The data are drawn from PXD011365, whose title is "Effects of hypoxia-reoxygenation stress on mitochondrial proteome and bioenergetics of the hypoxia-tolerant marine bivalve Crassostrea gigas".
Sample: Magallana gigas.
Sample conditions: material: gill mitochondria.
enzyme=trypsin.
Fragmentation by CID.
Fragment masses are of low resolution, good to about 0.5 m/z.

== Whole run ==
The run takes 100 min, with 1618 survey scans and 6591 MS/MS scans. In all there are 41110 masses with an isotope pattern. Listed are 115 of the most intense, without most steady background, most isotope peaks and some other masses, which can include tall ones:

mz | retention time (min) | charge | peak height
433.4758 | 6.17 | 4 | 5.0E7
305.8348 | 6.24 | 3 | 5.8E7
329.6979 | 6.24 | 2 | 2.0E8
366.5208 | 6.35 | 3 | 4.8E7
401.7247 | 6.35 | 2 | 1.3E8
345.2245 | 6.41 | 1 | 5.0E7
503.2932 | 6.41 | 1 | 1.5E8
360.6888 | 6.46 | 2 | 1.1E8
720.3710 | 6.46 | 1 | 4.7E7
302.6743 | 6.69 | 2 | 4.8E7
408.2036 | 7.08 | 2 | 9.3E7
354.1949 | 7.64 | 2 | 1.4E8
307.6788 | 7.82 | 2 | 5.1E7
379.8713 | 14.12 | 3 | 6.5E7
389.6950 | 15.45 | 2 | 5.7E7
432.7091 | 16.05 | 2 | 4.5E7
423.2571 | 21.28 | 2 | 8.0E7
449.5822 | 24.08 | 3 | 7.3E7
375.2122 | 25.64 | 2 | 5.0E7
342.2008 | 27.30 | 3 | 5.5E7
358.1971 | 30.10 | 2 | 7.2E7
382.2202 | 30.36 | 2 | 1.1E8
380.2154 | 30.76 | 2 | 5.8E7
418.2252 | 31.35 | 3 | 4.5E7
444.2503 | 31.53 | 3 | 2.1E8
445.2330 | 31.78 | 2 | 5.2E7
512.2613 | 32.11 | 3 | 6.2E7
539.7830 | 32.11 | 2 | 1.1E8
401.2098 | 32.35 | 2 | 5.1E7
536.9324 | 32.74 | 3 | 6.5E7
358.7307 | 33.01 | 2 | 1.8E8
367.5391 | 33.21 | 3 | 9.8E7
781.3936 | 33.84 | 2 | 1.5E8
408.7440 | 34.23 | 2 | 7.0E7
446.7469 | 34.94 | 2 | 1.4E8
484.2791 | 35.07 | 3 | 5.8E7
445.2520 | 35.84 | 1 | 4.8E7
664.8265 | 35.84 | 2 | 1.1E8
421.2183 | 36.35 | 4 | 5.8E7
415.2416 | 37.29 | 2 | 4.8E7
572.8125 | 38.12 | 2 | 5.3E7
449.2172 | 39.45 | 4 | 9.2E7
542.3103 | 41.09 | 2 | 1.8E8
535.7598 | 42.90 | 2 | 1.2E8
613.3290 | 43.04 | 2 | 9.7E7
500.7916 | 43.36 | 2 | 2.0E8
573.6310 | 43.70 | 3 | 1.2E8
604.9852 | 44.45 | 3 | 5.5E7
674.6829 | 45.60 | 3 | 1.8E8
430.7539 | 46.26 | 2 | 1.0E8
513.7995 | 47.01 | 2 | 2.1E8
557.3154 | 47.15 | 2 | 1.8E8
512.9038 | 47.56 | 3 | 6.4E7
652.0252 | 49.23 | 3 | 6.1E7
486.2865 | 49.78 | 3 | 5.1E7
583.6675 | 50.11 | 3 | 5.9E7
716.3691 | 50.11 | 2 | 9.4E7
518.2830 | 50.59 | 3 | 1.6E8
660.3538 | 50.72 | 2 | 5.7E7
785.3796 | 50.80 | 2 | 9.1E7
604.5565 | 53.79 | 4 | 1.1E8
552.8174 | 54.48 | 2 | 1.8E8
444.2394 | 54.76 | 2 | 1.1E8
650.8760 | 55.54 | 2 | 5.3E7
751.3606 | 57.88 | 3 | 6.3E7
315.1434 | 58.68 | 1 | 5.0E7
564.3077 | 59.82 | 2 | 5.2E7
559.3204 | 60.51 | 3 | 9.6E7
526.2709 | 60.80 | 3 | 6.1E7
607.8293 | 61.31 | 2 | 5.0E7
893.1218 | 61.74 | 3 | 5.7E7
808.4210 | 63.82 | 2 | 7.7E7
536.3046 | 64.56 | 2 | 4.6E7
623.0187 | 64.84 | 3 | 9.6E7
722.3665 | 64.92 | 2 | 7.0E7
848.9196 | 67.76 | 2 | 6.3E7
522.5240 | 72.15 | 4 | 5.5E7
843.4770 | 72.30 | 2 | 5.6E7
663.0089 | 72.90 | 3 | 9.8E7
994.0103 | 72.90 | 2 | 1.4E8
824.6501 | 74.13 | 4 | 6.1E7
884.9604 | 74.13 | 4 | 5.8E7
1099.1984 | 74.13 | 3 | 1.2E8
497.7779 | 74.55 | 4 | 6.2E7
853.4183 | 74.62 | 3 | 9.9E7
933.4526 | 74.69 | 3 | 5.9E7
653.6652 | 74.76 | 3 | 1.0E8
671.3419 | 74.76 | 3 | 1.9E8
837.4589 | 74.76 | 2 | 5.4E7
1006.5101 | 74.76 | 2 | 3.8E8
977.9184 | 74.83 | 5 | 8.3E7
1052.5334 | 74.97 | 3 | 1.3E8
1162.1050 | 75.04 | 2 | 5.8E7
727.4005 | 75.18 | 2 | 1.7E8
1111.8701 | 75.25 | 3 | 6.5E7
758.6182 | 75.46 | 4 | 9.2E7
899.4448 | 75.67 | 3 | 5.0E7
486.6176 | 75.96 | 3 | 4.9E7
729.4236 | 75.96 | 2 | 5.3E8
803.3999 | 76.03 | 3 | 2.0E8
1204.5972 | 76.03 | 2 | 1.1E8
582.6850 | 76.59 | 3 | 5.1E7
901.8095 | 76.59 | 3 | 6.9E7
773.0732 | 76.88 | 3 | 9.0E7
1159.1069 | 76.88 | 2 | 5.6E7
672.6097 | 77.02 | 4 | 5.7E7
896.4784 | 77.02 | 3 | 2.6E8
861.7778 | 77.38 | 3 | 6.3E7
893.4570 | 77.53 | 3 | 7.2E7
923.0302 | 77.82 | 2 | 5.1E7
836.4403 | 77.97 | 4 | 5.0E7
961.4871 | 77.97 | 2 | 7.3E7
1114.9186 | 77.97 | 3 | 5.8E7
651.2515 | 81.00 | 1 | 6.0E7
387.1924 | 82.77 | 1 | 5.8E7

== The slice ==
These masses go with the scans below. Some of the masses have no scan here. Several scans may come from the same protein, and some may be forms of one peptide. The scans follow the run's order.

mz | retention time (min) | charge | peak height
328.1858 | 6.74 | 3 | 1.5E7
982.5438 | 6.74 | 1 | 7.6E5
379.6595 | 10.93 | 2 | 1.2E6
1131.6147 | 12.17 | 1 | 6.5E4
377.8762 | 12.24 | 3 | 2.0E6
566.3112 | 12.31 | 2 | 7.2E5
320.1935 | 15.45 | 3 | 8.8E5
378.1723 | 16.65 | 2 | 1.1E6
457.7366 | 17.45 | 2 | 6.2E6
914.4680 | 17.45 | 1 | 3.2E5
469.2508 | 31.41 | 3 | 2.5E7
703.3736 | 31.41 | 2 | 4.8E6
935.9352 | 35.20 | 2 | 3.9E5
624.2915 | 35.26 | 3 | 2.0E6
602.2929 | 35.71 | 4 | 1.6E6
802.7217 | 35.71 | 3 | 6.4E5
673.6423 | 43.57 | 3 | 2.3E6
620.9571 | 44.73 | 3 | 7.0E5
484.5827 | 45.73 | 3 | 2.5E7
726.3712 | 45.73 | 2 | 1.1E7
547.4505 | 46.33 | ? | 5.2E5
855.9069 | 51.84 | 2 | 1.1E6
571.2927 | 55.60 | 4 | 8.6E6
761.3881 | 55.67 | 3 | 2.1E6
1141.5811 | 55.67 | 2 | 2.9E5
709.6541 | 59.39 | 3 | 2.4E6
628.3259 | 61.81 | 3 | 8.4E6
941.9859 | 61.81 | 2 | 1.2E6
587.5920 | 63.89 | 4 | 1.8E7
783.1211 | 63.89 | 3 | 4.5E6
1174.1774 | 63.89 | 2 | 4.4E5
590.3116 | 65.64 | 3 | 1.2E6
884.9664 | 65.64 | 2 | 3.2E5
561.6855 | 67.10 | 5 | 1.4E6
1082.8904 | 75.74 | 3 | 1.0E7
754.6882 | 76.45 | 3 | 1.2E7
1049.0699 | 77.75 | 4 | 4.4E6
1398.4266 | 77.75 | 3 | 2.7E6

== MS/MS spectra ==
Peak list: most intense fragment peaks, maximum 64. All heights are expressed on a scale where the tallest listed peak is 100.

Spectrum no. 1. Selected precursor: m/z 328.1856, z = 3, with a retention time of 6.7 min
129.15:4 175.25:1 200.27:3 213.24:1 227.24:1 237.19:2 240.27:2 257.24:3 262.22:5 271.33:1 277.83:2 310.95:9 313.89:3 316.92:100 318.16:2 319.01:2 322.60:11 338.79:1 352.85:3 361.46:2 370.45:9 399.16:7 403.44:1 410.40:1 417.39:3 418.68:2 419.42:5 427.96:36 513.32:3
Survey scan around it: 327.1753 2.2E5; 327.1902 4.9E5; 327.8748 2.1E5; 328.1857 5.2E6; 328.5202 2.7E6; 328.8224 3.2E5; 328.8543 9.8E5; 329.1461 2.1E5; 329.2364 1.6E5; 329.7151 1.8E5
Peak labels: 200.27 = y3 2+, 257.24 = y4 2+, 262.22 = y2, 313.89 = y5 2+, 322.60 = p-H2O 3+, 370.45 = y6 2+, 399.16 = y3, 427.96 = y7 2+, 513.32 = y4
Best match: KDLINHSR - 0.99

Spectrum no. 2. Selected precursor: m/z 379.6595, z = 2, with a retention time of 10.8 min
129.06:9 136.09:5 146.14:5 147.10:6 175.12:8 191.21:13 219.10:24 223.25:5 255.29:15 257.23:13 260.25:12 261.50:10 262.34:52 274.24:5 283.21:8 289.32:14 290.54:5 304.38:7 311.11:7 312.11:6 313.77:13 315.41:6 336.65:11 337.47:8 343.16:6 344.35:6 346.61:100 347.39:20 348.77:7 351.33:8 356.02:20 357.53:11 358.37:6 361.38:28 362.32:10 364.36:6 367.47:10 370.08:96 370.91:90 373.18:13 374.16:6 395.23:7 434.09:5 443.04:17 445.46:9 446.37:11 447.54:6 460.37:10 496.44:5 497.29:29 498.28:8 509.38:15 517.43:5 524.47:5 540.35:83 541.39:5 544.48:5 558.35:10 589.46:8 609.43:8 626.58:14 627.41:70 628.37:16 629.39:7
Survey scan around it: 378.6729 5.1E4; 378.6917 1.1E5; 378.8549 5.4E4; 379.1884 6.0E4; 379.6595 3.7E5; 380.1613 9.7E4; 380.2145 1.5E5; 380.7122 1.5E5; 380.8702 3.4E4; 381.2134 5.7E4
Peak labels: none
Best match: unidentified

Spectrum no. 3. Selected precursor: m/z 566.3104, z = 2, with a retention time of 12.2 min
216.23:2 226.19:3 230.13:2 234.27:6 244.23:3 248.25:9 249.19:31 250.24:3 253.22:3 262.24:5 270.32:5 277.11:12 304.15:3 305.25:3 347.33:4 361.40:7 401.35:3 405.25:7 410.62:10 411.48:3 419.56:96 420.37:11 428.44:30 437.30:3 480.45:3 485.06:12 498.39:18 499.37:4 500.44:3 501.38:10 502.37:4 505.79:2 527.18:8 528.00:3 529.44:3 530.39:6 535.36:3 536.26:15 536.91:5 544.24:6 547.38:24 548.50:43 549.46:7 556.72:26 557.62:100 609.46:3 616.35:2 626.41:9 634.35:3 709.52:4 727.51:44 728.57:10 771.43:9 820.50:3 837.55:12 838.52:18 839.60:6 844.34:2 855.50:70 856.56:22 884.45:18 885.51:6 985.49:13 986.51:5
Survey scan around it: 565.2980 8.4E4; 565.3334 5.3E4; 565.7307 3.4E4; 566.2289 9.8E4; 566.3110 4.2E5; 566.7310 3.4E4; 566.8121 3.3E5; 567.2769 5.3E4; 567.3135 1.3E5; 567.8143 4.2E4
Peak labels: 230.13 = y2-H2O, 248.25 = y2, 249.19 = a2, 277.11 = b2, 361.40 = y3, 405.25 = b3, 428.44 = y7 2+, 485.06 = y8 2+, 498.39 = y4, 499.37 = y4 isotope, 557.62 = p-H2O 2+, 609.46 = y5-NH3, 616.35 = b5-H2O, 626.41 = y5, 634.35 = b5, 709.52 = y6-H2O, 727.51 = y6, 728.57 = y6 isotope, 771.43 = b6, 837.55 = y7-H2O, 838.52 = y7-NH3, 839.60 = y7-NH3 isotope, 855.50 = y7, 856.56 = y7 isotope, 884.45 = b7, 885.51 = b7 isotope, 985.49 = b8, 986.51 = b8 isotope
Best match: YIQTQHLTK - 0.99

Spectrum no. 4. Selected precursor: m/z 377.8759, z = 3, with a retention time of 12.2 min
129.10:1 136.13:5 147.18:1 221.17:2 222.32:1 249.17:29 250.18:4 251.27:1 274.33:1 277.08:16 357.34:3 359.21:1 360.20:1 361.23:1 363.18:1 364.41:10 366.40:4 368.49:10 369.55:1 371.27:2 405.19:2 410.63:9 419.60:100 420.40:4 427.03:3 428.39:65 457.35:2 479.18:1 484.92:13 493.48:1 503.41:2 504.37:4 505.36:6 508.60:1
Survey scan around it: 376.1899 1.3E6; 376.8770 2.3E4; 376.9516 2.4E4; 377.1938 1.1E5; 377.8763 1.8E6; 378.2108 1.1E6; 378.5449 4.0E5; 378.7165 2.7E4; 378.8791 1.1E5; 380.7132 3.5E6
Peak labels: 249.17 = a2, 277.08 = b2, 364.41 = y6 2+, 428.39 = y7 2+
Best match: YIQTQHLTK - 0.99

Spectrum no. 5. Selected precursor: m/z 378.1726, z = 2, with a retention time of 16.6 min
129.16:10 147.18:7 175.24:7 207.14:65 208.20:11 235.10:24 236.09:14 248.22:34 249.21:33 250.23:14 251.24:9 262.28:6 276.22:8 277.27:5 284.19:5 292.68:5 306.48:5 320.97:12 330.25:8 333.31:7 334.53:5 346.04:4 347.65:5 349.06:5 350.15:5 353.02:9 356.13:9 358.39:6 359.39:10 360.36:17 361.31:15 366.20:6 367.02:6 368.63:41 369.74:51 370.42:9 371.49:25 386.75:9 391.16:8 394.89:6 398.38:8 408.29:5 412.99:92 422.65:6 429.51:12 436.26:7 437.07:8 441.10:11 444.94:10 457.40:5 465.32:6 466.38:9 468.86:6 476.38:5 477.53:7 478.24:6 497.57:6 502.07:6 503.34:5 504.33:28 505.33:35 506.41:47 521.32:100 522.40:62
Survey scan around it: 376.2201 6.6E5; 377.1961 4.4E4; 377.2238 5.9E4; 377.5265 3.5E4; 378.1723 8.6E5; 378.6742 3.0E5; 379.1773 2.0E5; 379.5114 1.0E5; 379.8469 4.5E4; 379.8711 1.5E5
Peak labels: none
Best match: unidentified

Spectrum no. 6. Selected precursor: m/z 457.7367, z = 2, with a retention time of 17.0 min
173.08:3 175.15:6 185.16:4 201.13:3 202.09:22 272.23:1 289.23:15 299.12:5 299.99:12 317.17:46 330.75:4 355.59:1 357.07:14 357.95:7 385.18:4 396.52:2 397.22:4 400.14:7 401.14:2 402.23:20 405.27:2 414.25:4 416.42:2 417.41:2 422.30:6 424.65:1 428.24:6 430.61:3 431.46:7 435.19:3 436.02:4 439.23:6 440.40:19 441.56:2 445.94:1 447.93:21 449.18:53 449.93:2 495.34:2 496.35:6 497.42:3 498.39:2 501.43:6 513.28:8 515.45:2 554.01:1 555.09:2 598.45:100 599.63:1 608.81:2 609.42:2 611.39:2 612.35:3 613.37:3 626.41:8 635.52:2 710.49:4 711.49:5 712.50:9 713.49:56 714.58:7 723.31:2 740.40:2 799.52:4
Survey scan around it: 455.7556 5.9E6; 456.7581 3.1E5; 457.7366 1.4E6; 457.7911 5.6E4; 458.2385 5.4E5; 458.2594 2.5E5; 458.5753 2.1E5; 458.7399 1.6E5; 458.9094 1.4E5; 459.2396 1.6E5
Peak labels: 175.15 = y1, 185.16 = b2-NH3, 202.09 = b2, 289.23 = y2, 299.12 = b3-H2O, 299.99 = y5 2+ or b3-NH3, 317.17 = b3, 357.07 = y6 2+, 397.22 = b4-NH3, 402.23 = y3, 414.25 = b4, 449.18 = p-H2O 2+, 496.35 = b5-NH3, 501.43 = y4, 513.28 = b5, 598.45 = y5, 599.63 = y5 isotope, 609.42 = b6-NH3, 626.41 = b6, 712.50 = a7, 713.49 = y6, 714.58 = y6 isotope, 723.31 = b7-NH3, 740.40 = b7
Best match: SNDPVLNR - 0.99

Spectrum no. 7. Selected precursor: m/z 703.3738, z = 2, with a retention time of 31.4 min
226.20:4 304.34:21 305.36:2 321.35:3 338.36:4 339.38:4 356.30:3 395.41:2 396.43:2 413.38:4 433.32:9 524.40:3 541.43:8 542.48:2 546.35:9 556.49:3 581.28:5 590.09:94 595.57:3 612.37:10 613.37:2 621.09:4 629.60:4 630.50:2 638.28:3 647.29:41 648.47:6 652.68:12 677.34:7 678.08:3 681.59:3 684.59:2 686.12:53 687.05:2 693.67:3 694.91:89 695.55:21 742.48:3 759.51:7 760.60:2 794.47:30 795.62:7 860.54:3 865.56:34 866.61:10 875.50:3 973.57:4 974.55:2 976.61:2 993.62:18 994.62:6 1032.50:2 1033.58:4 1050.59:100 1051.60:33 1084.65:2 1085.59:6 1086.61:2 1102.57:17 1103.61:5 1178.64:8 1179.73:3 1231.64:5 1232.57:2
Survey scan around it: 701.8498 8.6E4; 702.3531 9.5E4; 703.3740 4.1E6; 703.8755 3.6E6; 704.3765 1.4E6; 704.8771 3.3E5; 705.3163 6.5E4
Peak labels: 304.34 = y2, 338.36 = b3-H2O, 356.30 = b3, 395.41 = b4-H2O, 413.38 = b4, 433.32 = y3, 524.40 = b5-NH3, 541.43 = b5, 542.48 = b5 isotope, 546.35 = y4, 590.09 = y10 2+, 612.37 = b6, 613.37 = b6 isotope, 647.29 = y5, 648.47 = y5 isotope, 742.48 = b7-NH3, 759.51 = b7, 760.60 = b7 isotope, 794.47 = y6, 795.62 = y6 isotope, 860.54 = b8, 865.56 = y7, 866.61 = y7 isotope, 973.57 = b9, 974.55 = b9 isotope, 976.61 = y8-NH3, 993.62 = y8, 994.62 = y8 isotope, 1032.50 = y9-H2O, 1033.58 = y9-NH3, 1050.59 = y9, 1051.60 = y9 isotope, 1084.65 = b10-H2O, 1085.59 = b10-NH3, 1086.61 = b10-NH3 isotope, 1102.57 = b10, 1103.61 = b10 isotope, 1178.64 = y10, 1179.73 = y10 isotope, 1231.64 = b11, 1232.57 = b11 isotope
Best match: LNKGQAFTLEER - 0.99

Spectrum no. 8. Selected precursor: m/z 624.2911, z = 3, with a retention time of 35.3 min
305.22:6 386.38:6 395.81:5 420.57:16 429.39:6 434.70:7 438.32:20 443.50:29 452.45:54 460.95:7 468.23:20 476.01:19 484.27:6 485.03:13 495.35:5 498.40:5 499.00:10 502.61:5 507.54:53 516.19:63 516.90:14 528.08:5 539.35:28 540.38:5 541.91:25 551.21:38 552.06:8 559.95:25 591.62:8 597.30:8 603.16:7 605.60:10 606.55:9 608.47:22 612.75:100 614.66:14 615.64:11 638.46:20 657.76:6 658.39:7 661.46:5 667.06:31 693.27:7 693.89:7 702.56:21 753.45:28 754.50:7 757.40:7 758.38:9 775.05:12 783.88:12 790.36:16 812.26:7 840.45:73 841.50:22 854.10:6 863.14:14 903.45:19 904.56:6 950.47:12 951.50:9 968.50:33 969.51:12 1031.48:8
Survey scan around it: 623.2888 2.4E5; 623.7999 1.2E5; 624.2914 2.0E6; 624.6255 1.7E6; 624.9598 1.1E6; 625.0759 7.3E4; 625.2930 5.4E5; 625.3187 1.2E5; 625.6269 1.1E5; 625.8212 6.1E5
Peak labels: 305.22 = y3, 395.81 = b6 2+, 452.45 = b7 2+, 468.23 = y4, 485.03 = y9 2+, 507.54 = b8-H2O 2+, 516.19 = b8 2+, 539.35 = y5, 540.38 = y5 isotope, 559.95 = b9 2+, 608.47 = b10-H2O 2+, 638.46 = y6, 661.46 = b5, 667.06 = b11 2+, 702.56 = b12 2+, 753.45 = y7, 754.50 = y7 isotope, 775.05 = b13-H2O 2+, 783.88 = b13 2+, 790.36 = b6, 840.45 = y8, 841.50 = y8 isotope, 863.14 = b15 2+, 903.45 = b7, 904.56 = b7 isotope, 950.47 = y9-H2O, 951.50 = y9-H2O isotope, 968.50 = y9, 969.51 = y9 isotope, 1031.48 = b8
Best match: TFHQM(ox)ELQSDVAYGTK - 0.99

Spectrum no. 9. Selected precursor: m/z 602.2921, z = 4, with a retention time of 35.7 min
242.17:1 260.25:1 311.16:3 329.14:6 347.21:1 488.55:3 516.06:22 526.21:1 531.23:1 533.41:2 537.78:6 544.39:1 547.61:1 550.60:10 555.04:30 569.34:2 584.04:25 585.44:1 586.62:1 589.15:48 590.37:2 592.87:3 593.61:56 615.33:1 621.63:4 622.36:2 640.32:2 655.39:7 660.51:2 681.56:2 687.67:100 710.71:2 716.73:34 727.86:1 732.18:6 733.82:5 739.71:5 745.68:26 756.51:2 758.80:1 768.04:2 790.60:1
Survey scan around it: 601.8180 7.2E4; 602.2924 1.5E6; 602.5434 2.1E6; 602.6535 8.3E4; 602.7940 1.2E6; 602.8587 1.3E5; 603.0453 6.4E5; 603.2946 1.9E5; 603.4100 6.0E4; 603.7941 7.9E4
Peak labels: 329.14 = b4-H2O, 488.55 = y12 3+, 555.04 = y14 3+, 584.04 = y15 3+, 621.63 = y16 3+, 687.67 = y18 3+, 716.73 = y19 3+, 745.68 = y20 3+
Best match: DGSSPTISAQPAYKDREEEIGR - 0.90

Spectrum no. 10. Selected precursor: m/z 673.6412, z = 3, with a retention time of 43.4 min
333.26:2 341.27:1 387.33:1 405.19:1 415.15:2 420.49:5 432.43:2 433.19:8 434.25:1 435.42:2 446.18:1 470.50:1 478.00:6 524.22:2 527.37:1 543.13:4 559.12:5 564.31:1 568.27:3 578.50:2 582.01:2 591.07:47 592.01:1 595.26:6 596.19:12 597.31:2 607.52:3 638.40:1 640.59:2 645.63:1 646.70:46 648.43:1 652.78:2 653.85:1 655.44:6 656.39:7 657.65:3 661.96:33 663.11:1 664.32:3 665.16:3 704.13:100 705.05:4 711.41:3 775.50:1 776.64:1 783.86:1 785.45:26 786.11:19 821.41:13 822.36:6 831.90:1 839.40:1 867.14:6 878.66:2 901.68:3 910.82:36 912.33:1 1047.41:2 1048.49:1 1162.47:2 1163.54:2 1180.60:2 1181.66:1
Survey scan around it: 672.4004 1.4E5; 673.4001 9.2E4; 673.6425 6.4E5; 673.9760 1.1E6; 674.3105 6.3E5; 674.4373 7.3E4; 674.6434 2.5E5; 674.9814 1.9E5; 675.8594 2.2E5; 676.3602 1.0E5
Peak labels: 433.19 = b4-NH3, 434.25 = b4-NH3 isotope, 591.07 = y9 2+ or b10 2+, 595.26 = b5-H2O, 596.19 = b5-NH3, 597.31 = b5-NH3 isotope, 607.52 = y14 3+, 704.13 = y11 2+, 711.41 = y5, 785.45 = y12 2+, 821.41 = y6-H2O or b7-H2O, 867.14 = y13 2+, 910.82 = y14 2+, 1047.41 = b9-H2O, 1048.49 = b9-H2O isotope
Best match: QASYYPEPEDKM(ox)EFIR - 0.99

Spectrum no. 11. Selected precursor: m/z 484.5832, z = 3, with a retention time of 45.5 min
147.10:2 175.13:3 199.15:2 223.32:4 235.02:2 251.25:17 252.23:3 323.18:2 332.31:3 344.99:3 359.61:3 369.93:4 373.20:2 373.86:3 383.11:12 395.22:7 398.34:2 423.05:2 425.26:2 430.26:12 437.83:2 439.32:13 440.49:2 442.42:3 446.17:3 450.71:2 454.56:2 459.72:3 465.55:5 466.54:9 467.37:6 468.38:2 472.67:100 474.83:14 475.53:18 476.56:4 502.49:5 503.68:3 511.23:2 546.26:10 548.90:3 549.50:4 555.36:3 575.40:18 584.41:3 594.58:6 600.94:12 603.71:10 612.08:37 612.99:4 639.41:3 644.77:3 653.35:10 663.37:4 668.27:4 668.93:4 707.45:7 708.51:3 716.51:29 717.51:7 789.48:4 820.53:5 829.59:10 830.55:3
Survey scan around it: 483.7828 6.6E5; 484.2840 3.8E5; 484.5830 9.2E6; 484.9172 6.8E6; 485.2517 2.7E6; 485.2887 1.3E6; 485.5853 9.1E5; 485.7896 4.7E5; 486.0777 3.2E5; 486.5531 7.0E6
Peak labels: 147.10 = y1, 383.11 = b7 2+, 395.22 = y7 2+, 430.26 = b8-H2O 2+, 439.32 = b8 2+, 446.17 = y4, 575.40 = y5, 603.71 = b11 2+, 663.37 = b6, 789.48 = y7
Best match: EHAPVETLEEAVK - 0.99

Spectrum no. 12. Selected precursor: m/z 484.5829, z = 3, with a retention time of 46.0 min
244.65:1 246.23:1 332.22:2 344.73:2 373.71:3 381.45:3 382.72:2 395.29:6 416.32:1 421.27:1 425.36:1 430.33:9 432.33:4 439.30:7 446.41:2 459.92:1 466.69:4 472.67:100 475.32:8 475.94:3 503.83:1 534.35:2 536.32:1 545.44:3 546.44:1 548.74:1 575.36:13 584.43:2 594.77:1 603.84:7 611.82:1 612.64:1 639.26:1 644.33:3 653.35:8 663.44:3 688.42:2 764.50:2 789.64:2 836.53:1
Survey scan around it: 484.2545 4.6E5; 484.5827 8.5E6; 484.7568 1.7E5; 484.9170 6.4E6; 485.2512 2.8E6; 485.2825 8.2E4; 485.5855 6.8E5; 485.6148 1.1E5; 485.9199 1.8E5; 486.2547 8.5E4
The same precursor as scan 11. Recurring here: scan 11's b6, b8 2+, b11 2+, y5, y7 and y7 2+.
Peak labels: 395.29 = y7 2+, 430.33 = b8-H2O 2+, 439.30 = b8 2+, 575.36 = y5, 603.84 = b11 2+, 653.35 = b12 2+, 663.44 = b6, 688.42 = y6, 764.50 = b7, 789.64 = y7
Best match: EHAPVETLEEAVK - 0.99

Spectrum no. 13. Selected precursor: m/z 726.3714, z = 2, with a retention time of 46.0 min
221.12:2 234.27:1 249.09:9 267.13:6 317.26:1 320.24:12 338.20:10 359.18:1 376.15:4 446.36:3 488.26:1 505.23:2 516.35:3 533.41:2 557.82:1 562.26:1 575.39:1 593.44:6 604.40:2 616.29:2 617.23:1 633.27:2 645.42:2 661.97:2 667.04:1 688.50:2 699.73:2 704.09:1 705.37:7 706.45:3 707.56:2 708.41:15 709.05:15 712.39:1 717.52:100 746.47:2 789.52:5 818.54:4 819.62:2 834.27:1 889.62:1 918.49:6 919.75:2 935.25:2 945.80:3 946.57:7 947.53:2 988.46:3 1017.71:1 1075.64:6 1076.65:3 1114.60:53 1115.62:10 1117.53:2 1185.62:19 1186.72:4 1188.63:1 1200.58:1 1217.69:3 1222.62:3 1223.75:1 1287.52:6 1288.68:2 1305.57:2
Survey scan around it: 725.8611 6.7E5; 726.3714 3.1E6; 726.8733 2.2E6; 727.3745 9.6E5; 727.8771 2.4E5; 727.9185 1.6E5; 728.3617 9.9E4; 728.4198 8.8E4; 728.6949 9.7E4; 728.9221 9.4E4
Peak labels: 249.09 = b2-H2O, 267.13 = b2, 317.26 = y3, 320.24 = b3-H2O, 338.20 = b3, 446.36 = y4, 516.35 = b5-H2O, 593.44 = y11 2+, 645.42 = b6-H2O, 661.97 = y12 2+, 688.50 = y6, 717.52 = p-H2O 2+, 789.52 = y7, 918.49 = y8, 988.46 = b9-H2O, 1114.60 = y10, 1115.62 = y10 isotope, 1117.53 = b10-H2O, 1185.62 = y11, 1186.72 = y11 isotope, 1287.52 = b12-H2O, 1288.68 = b12-H2O isotope
Best match: EHAPVETLEEAVK - 0.99

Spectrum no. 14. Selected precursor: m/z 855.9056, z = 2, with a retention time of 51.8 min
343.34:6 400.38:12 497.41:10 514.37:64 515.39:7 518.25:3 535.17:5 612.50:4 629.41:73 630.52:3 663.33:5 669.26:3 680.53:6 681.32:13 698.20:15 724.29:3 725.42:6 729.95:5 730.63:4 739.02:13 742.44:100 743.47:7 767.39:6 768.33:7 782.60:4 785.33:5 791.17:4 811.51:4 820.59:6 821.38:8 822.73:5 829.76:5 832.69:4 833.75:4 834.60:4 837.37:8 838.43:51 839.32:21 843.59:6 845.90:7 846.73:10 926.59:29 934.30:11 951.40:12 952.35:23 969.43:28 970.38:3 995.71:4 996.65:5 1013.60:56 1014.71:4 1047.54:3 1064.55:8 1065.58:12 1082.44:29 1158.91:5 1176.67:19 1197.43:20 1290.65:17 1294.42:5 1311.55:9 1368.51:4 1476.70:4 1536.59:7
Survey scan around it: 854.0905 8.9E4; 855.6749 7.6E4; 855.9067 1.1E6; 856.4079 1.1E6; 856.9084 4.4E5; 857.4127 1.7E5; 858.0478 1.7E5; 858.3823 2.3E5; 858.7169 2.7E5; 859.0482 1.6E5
Peak labels: 343.34 = y3, 400.38 = y4, 497.41 = y5-NH3, 514.37 = y5, 515.39 = y5 isotope, 518.25 = b5-NH3, 535.17 = b5, 629.41 = y6, 630.52 = y6 isotope, 681.32 = b6-NH3, 698.20 = b6, 725.42 = y7-NH3, 739.02 = y14 2+, 742.44 = y7, 743.47 = y7 isotope, 767.39 = b7-H2O, 768.33 = b7-NH3, 785.33 = b7, 820.59 = y15 2+, 837.37 = y8-H2O, 838.43 = b8-H2O, 839.32 = b8-H2O isotope, 846.73 = p-H2O 2+, 926.59 = y9, 951.40 = b9-H2O, 952.35 = b9-NH3, 969.43 = b9, 970.38 = b9 isotope, 995.71 = y10-H2O, 996.65 = y10-NH3, 1013.60 = y10, 1014.71 = y10 isotope, 1064.55 = b10-H2O, 1065.58 = b10-NH3, 1082.44 = b10, 1176.67 = y11, 1197.43 = b11, 1290.65 = y12, 1311.55 = b12, 1368.51 = b13, 1476.70 = y14, 1536.59 = b15
Best match: AYGENYSAILDNGPAR - 0.99

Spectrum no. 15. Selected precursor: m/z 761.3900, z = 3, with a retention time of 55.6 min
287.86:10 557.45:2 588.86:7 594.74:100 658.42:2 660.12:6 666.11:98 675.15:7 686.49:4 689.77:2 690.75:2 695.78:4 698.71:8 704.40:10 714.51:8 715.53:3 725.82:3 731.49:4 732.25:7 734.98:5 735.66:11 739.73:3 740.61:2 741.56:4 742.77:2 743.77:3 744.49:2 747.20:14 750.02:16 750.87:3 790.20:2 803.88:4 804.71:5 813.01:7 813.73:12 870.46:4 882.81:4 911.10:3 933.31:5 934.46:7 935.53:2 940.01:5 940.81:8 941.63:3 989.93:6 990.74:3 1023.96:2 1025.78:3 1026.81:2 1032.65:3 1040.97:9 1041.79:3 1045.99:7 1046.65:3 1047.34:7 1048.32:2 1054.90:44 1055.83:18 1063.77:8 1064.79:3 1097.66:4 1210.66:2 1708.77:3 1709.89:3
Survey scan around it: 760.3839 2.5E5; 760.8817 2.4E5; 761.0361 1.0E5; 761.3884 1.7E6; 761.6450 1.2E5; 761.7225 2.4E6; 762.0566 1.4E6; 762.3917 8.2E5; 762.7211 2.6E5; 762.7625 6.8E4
Peak labels: 287.86 = y4 2+, 594.74 = y14 3+, 658.42 = b6, 666.11 = y16 3+ or y11-H2O 2+, 675.15 = y11 2+, 704.40 = y17 3+, 731.49 = y12 2+, 813.01 = y13 2+, 870.46 = y7-NH3, 934.46 = b8, 935.53 = b8 isotope, 1054.90 = b18 2+, 1210.66 = b10, 1708.77 = b15, 1709.89 = b15 isotope
Best match: ATDVDRYIYLNALAERNER - 0.99

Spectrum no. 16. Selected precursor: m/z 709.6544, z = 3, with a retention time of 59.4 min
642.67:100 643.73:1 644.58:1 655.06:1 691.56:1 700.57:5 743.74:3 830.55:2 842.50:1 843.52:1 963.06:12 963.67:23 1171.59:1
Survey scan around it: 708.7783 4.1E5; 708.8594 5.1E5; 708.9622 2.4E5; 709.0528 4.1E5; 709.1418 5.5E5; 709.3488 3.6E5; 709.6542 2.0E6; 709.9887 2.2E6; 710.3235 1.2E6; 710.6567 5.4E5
Peak labels: 642.67 = y16 3+, 743.74 = y12 2+, 963.06 = y16 2+
Best match: SDPDNLFETDEEGFERVK - 0.60

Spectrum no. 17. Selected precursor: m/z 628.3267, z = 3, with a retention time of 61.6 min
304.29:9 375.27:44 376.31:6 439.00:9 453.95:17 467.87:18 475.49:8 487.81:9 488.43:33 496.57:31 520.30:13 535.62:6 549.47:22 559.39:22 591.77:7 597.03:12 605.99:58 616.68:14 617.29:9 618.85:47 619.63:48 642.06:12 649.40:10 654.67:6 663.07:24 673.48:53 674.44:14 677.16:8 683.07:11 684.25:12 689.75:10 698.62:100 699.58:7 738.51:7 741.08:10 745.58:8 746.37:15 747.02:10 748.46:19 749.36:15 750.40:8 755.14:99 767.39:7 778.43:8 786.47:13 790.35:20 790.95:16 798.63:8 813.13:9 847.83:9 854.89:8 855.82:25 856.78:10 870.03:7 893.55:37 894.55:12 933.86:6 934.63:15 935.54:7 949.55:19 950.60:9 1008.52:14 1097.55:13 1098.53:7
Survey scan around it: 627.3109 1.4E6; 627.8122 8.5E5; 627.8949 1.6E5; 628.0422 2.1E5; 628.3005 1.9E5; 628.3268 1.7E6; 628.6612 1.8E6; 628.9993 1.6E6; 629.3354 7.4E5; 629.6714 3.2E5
Peak labels: 304.29 = y2, 375.27 = y3, 376.31 = y3 isotope, 467.87 = b8 2+, 475.49 = y8 2+, 488.43 = y4, 549.47 = b9 2+, 559.39 = y5, 597.03 = b10-H2O 2+, 605.99 = b10 2+, 663.07 = b11 2+, 673.48 = y6, 674.44 = y6 isotope, 698.62 = b12 2+, 755.14 = b13 2+, 786.47 = y7, 798.63 = y13 2+, 934.63 = b8, 935.54 = b8 isotope, 949.55 = y8, 950.60 = y8 isotope, 1097.55 = b9, 1098.53 = b9 isotope
Best match: ATDVDRYIYLNALAER - 0.99

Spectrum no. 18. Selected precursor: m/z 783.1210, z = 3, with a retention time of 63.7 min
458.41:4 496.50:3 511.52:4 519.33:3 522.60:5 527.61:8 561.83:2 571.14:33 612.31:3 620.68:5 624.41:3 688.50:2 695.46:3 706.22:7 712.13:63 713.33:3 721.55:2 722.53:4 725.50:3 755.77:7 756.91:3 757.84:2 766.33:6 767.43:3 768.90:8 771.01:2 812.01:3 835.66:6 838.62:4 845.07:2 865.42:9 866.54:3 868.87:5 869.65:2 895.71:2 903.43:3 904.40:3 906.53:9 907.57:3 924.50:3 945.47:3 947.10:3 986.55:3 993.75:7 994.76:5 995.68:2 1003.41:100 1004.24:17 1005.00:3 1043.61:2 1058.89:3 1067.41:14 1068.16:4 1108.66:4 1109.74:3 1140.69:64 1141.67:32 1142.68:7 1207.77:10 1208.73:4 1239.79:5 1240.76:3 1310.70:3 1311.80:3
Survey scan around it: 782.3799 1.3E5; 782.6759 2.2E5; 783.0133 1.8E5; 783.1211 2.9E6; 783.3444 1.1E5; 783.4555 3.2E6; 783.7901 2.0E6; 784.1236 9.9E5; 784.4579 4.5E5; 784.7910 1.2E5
Peak labels: 458.41 = y4, 571.14 = y10 2+, 688.50 = y6, 712.13 = y21 3+, 721.55 = b15 2+, 725.50 = b7, 812.01 = y16 2+, 835.66 = y7, 838.62 = b8, 895.71 = b9, 906.53 = y8, 907.57 = y8 isotope, 1003.41 = y20 2+, 1043.61 = y9, 1067.41 = y21 2+, 1108.66 = b12, 1109.74 = b12 isotope, 1140.69 = y10, 1141.67 = y10 isotope, 1207.77 = b13, 1208.73 = b13 isotope, 1239.79 = y11, 1240.76 = y11 isotope, 1310.70 = y12
Best match: TIKPTAIIGAAAVPHAFTEGIIR - 0.99

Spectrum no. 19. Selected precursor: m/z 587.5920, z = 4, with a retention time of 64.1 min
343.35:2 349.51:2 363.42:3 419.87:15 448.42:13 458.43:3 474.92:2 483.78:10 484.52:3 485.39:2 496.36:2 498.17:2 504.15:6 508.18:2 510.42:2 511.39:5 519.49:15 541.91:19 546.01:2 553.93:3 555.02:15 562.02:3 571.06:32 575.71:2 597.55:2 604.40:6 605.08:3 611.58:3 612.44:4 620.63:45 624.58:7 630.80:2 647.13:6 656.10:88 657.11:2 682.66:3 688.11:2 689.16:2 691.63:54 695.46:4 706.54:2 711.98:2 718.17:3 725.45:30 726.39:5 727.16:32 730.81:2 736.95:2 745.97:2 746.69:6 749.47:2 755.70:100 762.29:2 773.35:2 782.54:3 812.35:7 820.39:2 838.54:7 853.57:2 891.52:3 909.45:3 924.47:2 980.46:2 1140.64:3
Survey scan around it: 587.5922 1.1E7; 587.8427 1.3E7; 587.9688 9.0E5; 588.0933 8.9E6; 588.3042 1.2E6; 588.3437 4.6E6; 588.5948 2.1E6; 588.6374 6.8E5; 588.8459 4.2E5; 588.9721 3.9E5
Same neutral mass as scan 18, in a different charge state and at about the same time. Shared peaks include that scan's b7, b8, y4, y10 and y10 2+.
Peak labels: 343.35 = b3, 419.87 = b8 2+, 448.42 = b9 2+, 458.43 = y4, 483.78 = b10 2+, 519.49 = b11 2+, 541.91 = y16 3+, 555.02 = b12 2+, 571.06 = y10 2+, 604.40 = b13 2+, 612.44 = b6, 620.63 = y11 2+, 656.10 = y12 2+, 691.63 = y13 2+, 725.45 = b7, 726.39 = b7 isotope, 727.16 = y14 2+, 755.70 = y15 2+, 838.54 = b8, 1140.64 = y10
Best match: TIKPTAIIGAAAVPHAFTEGIIR - 0.99

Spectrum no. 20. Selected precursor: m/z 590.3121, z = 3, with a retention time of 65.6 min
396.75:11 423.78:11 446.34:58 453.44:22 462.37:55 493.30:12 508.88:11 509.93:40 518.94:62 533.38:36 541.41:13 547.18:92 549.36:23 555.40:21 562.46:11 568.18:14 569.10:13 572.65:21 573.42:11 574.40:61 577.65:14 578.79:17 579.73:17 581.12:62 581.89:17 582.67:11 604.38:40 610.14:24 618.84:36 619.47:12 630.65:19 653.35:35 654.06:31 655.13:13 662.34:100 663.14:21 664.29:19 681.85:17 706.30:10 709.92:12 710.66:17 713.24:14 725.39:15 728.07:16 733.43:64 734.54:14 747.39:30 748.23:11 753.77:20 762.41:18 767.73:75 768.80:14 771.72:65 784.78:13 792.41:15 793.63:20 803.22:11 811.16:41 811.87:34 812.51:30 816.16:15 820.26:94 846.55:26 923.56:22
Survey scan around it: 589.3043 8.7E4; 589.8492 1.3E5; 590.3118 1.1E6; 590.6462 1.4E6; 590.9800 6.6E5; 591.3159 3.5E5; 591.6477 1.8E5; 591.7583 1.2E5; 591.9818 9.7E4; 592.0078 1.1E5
Peak labels: 423.78 = y8 2+, 446.34 = y4, 462.37 = b9 2+, 518.94 = b10 2+, 533.38 = y5, 604.38 = y6, 618.84 = b12 2+, 662.34 = b13 2+, 733.43 = y7, 734.54 = y7 isotope, 747.39 = b15 2+, 792.41 = b8-H2O, 811.87 = b16 2+, 846.55 = y8, 923.56 = b9
Best match: GHQTPAAFLIEASGLEK - 0.99

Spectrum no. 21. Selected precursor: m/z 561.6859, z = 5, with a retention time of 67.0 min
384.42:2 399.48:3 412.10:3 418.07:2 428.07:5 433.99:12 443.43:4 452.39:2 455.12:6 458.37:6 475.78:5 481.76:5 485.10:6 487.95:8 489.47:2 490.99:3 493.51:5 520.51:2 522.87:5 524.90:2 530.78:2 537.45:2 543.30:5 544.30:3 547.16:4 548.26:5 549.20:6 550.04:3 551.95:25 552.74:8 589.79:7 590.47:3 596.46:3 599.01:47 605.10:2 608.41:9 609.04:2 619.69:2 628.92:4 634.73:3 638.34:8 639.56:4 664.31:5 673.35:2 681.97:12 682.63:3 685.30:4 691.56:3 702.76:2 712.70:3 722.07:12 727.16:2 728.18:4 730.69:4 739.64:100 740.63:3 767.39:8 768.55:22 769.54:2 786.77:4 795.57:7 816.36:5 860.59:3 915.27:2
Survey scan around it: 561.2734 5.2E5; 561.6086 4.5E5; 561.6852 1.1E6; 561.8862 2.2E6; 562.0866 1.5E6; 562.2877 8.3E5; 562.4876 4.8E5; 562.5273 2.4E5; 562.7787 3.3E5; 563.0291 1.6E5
Peak labels: none
Best match: no peptide assigned

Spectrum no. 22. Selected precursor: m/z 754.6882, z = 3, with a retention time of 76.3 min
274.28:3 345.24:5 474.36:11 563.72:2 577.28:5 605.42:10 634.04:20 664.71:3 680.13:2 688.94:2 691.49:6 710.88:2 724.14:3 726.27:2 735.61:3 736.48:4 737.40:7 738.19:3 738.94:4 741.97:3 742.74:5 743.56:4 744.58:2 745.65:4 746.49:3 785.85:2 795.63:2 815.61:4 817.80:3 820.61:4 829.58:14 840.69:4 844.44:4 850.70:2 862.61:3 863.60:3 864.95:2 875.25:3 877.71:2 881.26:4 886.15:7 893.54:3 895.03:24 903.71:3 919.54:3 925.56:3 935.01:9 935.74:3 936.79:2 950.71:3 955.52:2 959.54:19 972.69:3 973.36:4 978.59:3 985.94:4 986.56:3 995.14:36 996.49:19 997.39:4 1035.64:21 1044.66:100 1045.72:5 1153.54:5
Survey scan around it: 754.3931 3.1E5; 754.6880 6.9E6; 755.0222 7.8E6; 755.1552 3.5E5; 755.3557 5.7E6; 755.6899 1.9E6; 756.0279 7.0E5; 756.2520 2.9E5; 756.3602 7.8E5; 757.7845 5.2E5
Peak labels: 274.28 = y2, 345.24 = y3, 474.36 = y4, 577.28 = b10 2+, 605.42 = y5, 634.04 = b11 2+, 691.49 = b12 2+, 829.58 = b14 2+, 895.03 = b15 2+, 959.54 = b16 2+, 995.14 = b17 2+, 996.49 = y8, 997.39 = y8 isotope, 1035.64 = b18-H2O 2+, 1044.66 = b18 2+, 1153.54 = b10
Best match: RATGQVYDDFIDEFMEAVR - 0.99

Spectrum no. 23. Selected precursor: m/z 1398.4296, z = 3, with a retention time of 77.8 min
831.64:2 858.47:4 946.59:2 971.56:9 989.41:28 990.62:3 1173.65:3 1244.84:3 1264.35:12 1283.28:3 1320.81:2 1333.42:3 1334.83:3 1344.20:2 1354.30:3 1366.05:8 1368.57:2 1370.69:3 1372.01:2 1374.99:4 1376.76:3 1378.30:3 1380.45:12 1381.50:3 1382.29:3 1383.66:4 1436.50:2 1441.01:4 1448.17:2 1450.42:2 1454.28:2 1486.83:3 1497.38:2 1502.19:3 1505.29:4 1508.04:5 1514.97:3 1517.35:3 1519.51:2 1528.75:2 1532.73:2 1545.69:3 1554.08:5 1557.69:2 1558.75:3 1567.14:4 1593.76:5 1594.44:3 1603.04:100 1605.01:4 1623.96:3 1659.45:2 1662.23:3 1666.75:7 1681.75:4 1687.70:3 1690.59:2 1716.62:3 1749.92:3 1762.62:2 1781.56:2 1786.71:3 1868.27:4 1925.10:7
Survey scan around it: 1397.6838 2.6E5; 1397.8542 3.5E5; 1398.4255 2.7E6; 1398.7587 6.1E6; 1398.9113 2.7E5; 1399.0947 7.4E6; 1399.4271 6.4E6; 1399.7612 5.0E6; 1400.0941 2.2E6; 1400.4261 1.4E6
Peak labels: 831.64 = y7, 946.59 = y8, 971.56 = b10-H2O, 989.41 = b10, 1173.65 = y10, 1264.35 = y23 2+, 1320.81 = y24 2+, 1354.30 = b26 2+, 1486.83 = y13, 1603.04 = y29 2+, 1659.45 = y30 2+, 1716.62 = y32 2+, 1925.10 = b36 2+
Best match: LSLYTALGGIPPEQLLPVMLDVGTNNEALLNDPLYIGLR - 0.90

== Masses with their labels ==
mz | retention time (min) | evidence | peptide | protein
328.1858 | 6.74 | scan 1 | KDLINHSR | Malic enzyme (A0A8W8JA78)
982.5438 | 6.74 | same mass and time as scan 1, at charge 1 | KDLINHSR | Malic enzyme (A0A8W8JA78)
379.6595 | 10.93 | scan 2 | unknown | -
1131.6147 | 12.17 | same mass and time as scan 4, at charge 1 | YIQTQHLTK | Dihydrolipoamide acetyltransferase component of pyruvate dehydrogenase complex (A0A8W8NHE3)
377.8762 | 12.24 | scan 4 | YIQTQHLTK | Dihydrolipoamide acetyltransferase component of pyruvate dehydrogenase complex (A0A8W8NHE3)
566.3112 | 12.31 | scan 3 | YIQTQHLTK | Dihydrolipoamide acetyltransferase component of pyruvate dehydrogenase complex (A0A8W8NHE3)
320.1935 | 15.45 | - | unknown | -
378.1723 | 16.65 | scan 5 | unknown | -
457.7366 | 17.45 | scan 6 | SNDPVLNR | Uncharacterized protein (A0A8W8MMD0)
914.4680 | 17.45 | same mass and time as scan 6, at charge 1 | SNDPVLNR | Uncharacterized protein (A0A8W8MMD0)
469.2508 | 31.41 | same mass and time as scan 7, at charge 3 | LNKGQAFTLEER | Malic enzyme (A0A8W8JA78)
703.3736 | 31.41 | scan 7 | LNKGQAFTLEER | Malic enzyme (A0A8W8JA78)
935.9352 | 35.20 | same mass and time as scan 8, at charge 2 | TFHQM(ox)ELQSDVAYGTK | Uncharacterized protein (A0A8W8MMD0)
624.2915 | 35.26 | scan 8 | TFHQM(ox)ELQSDVAYGTK | Uncharacterized protein (A0A8W8MMD0)
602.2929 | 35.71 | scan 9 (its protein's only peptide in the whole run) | DGSSPTISAQPAYKDREEEIGR | Metalloendopeptidase (A0A8W8IUD6) (rests on one peptide)
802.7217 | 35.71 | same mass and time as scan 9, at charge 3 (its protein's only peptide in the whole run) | DGSSPTISAQPAYKDREEEIGR | Metalloendopeptidase (A0A8W8IUD6) (rests on one peptide)
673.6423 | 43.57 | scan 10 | QASYYPEPEDKM(ox)EFIR | Malic enzyme (A0A8W8JA78)
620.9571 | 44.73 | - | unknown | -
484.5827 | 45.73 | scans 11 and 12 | EHAPVETLEEAVK | Malic enzyme (A0A8W8JA78)
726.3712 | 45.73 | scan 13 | EHAPVETLEEAVK | Malic enzyme (A0A8W8JA78)
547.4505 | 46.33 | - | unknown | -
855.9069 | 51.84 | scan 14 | AYGENYSAILDNGPAR | Putative aminopeptidase W07G4.4 (K1PVV6)
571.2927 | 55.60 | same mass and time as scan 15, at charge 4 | ATDVDRYIYLNALAERNER | Malic enzyme (A0A8W8JA78)
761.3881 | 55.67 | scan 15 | ATDVDRYIYLNALAERNER | Malic enzyme (A0A8W8JA78)
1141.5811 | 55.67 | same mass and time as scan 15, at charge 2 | ATDVDRYIYLNALAERNER | Malic enzyme (A0A8W8JA78)
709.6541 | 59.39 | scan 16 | SDPDNLFETDEEGFERVK (uncertain) | Uncharacterized protein (A0A8W8MMD0), if the peptide is right
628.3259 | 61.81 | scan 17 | ATDVDRYIYLNALAER | Malic enzyme (A0A8W8JA78)
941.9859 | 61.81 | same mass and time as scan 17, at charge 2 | ATDVDRYIYLNALAER | Malic enzyme (A0A8W8JA78)
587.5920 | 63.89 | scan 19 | TIKPTAIIGAAAVPHAFTEGIIR | Malic enzyme (A0A8W8JA78)
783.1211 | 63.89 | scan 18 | TIKPTAIIGAAAVPHAFTEGIIR | Malic enzyme (A0A8W8JA78)
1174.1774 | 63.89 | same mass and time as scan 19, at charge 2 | TIKPTAIIGAAAVPHAFTEGIIR | Malic enzyme (A0A8W8JA78)
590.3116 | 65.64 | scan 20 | GHQTPAAFLIEASGLEK | Putative aminopeptidase W07G4.4 (K1PVV6)
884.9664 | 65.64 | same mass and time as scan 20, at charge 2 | GHQTPAAFLIEASGLEK | Putative aminopeptidase W07G4.4 (K1PVV6)
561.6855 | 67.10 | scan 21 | unknown | -
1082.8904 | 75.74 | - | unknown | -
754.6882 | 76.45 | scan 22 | RATGQVYDDFIDEFMEAVR | Malic enzyme (A0A8W8JA78)
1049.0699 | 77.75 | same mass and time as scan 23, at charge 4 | LSLYTALGGIPPEQLLPVMLDVGTNNEALLNDPLYIGLR | Malic enzyme (A0A8W8JA78)
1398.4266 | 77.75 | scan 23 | LSLYTALGGIPPEQLLPVMLDVGTNNEALLNDPLYIGLR | Malic enzyme (A0A8W8JA78)

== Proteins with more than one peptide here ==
- Scans 1, 7, 10, 11, 12, 13, 15, 17, 18, 19, 22 and 23: 9 peptides of Malic enzyme (A0A8W8JA78, Magallana gigas). These scans cover residues 47-54, 66-77, 108-126, 216-254, 257-275, 401-436 and 569-584 of its 608 residues.
- Scans 6 and 8: 2 peptides of Uncharacterized protein (A0A8W8MMD0, Magallana gigas). These scans cover residues 255-270 and 279-286 of its 470 residues. Scan 16 may belong here too.
- Scans 14 and 20: 2 peptides of Putative aminopeptidase W07G4.4 (CGI_10000669, K1PVV6, Magallana gigas). These scans cover residues 388-403 and 458-474 of its 518 residues.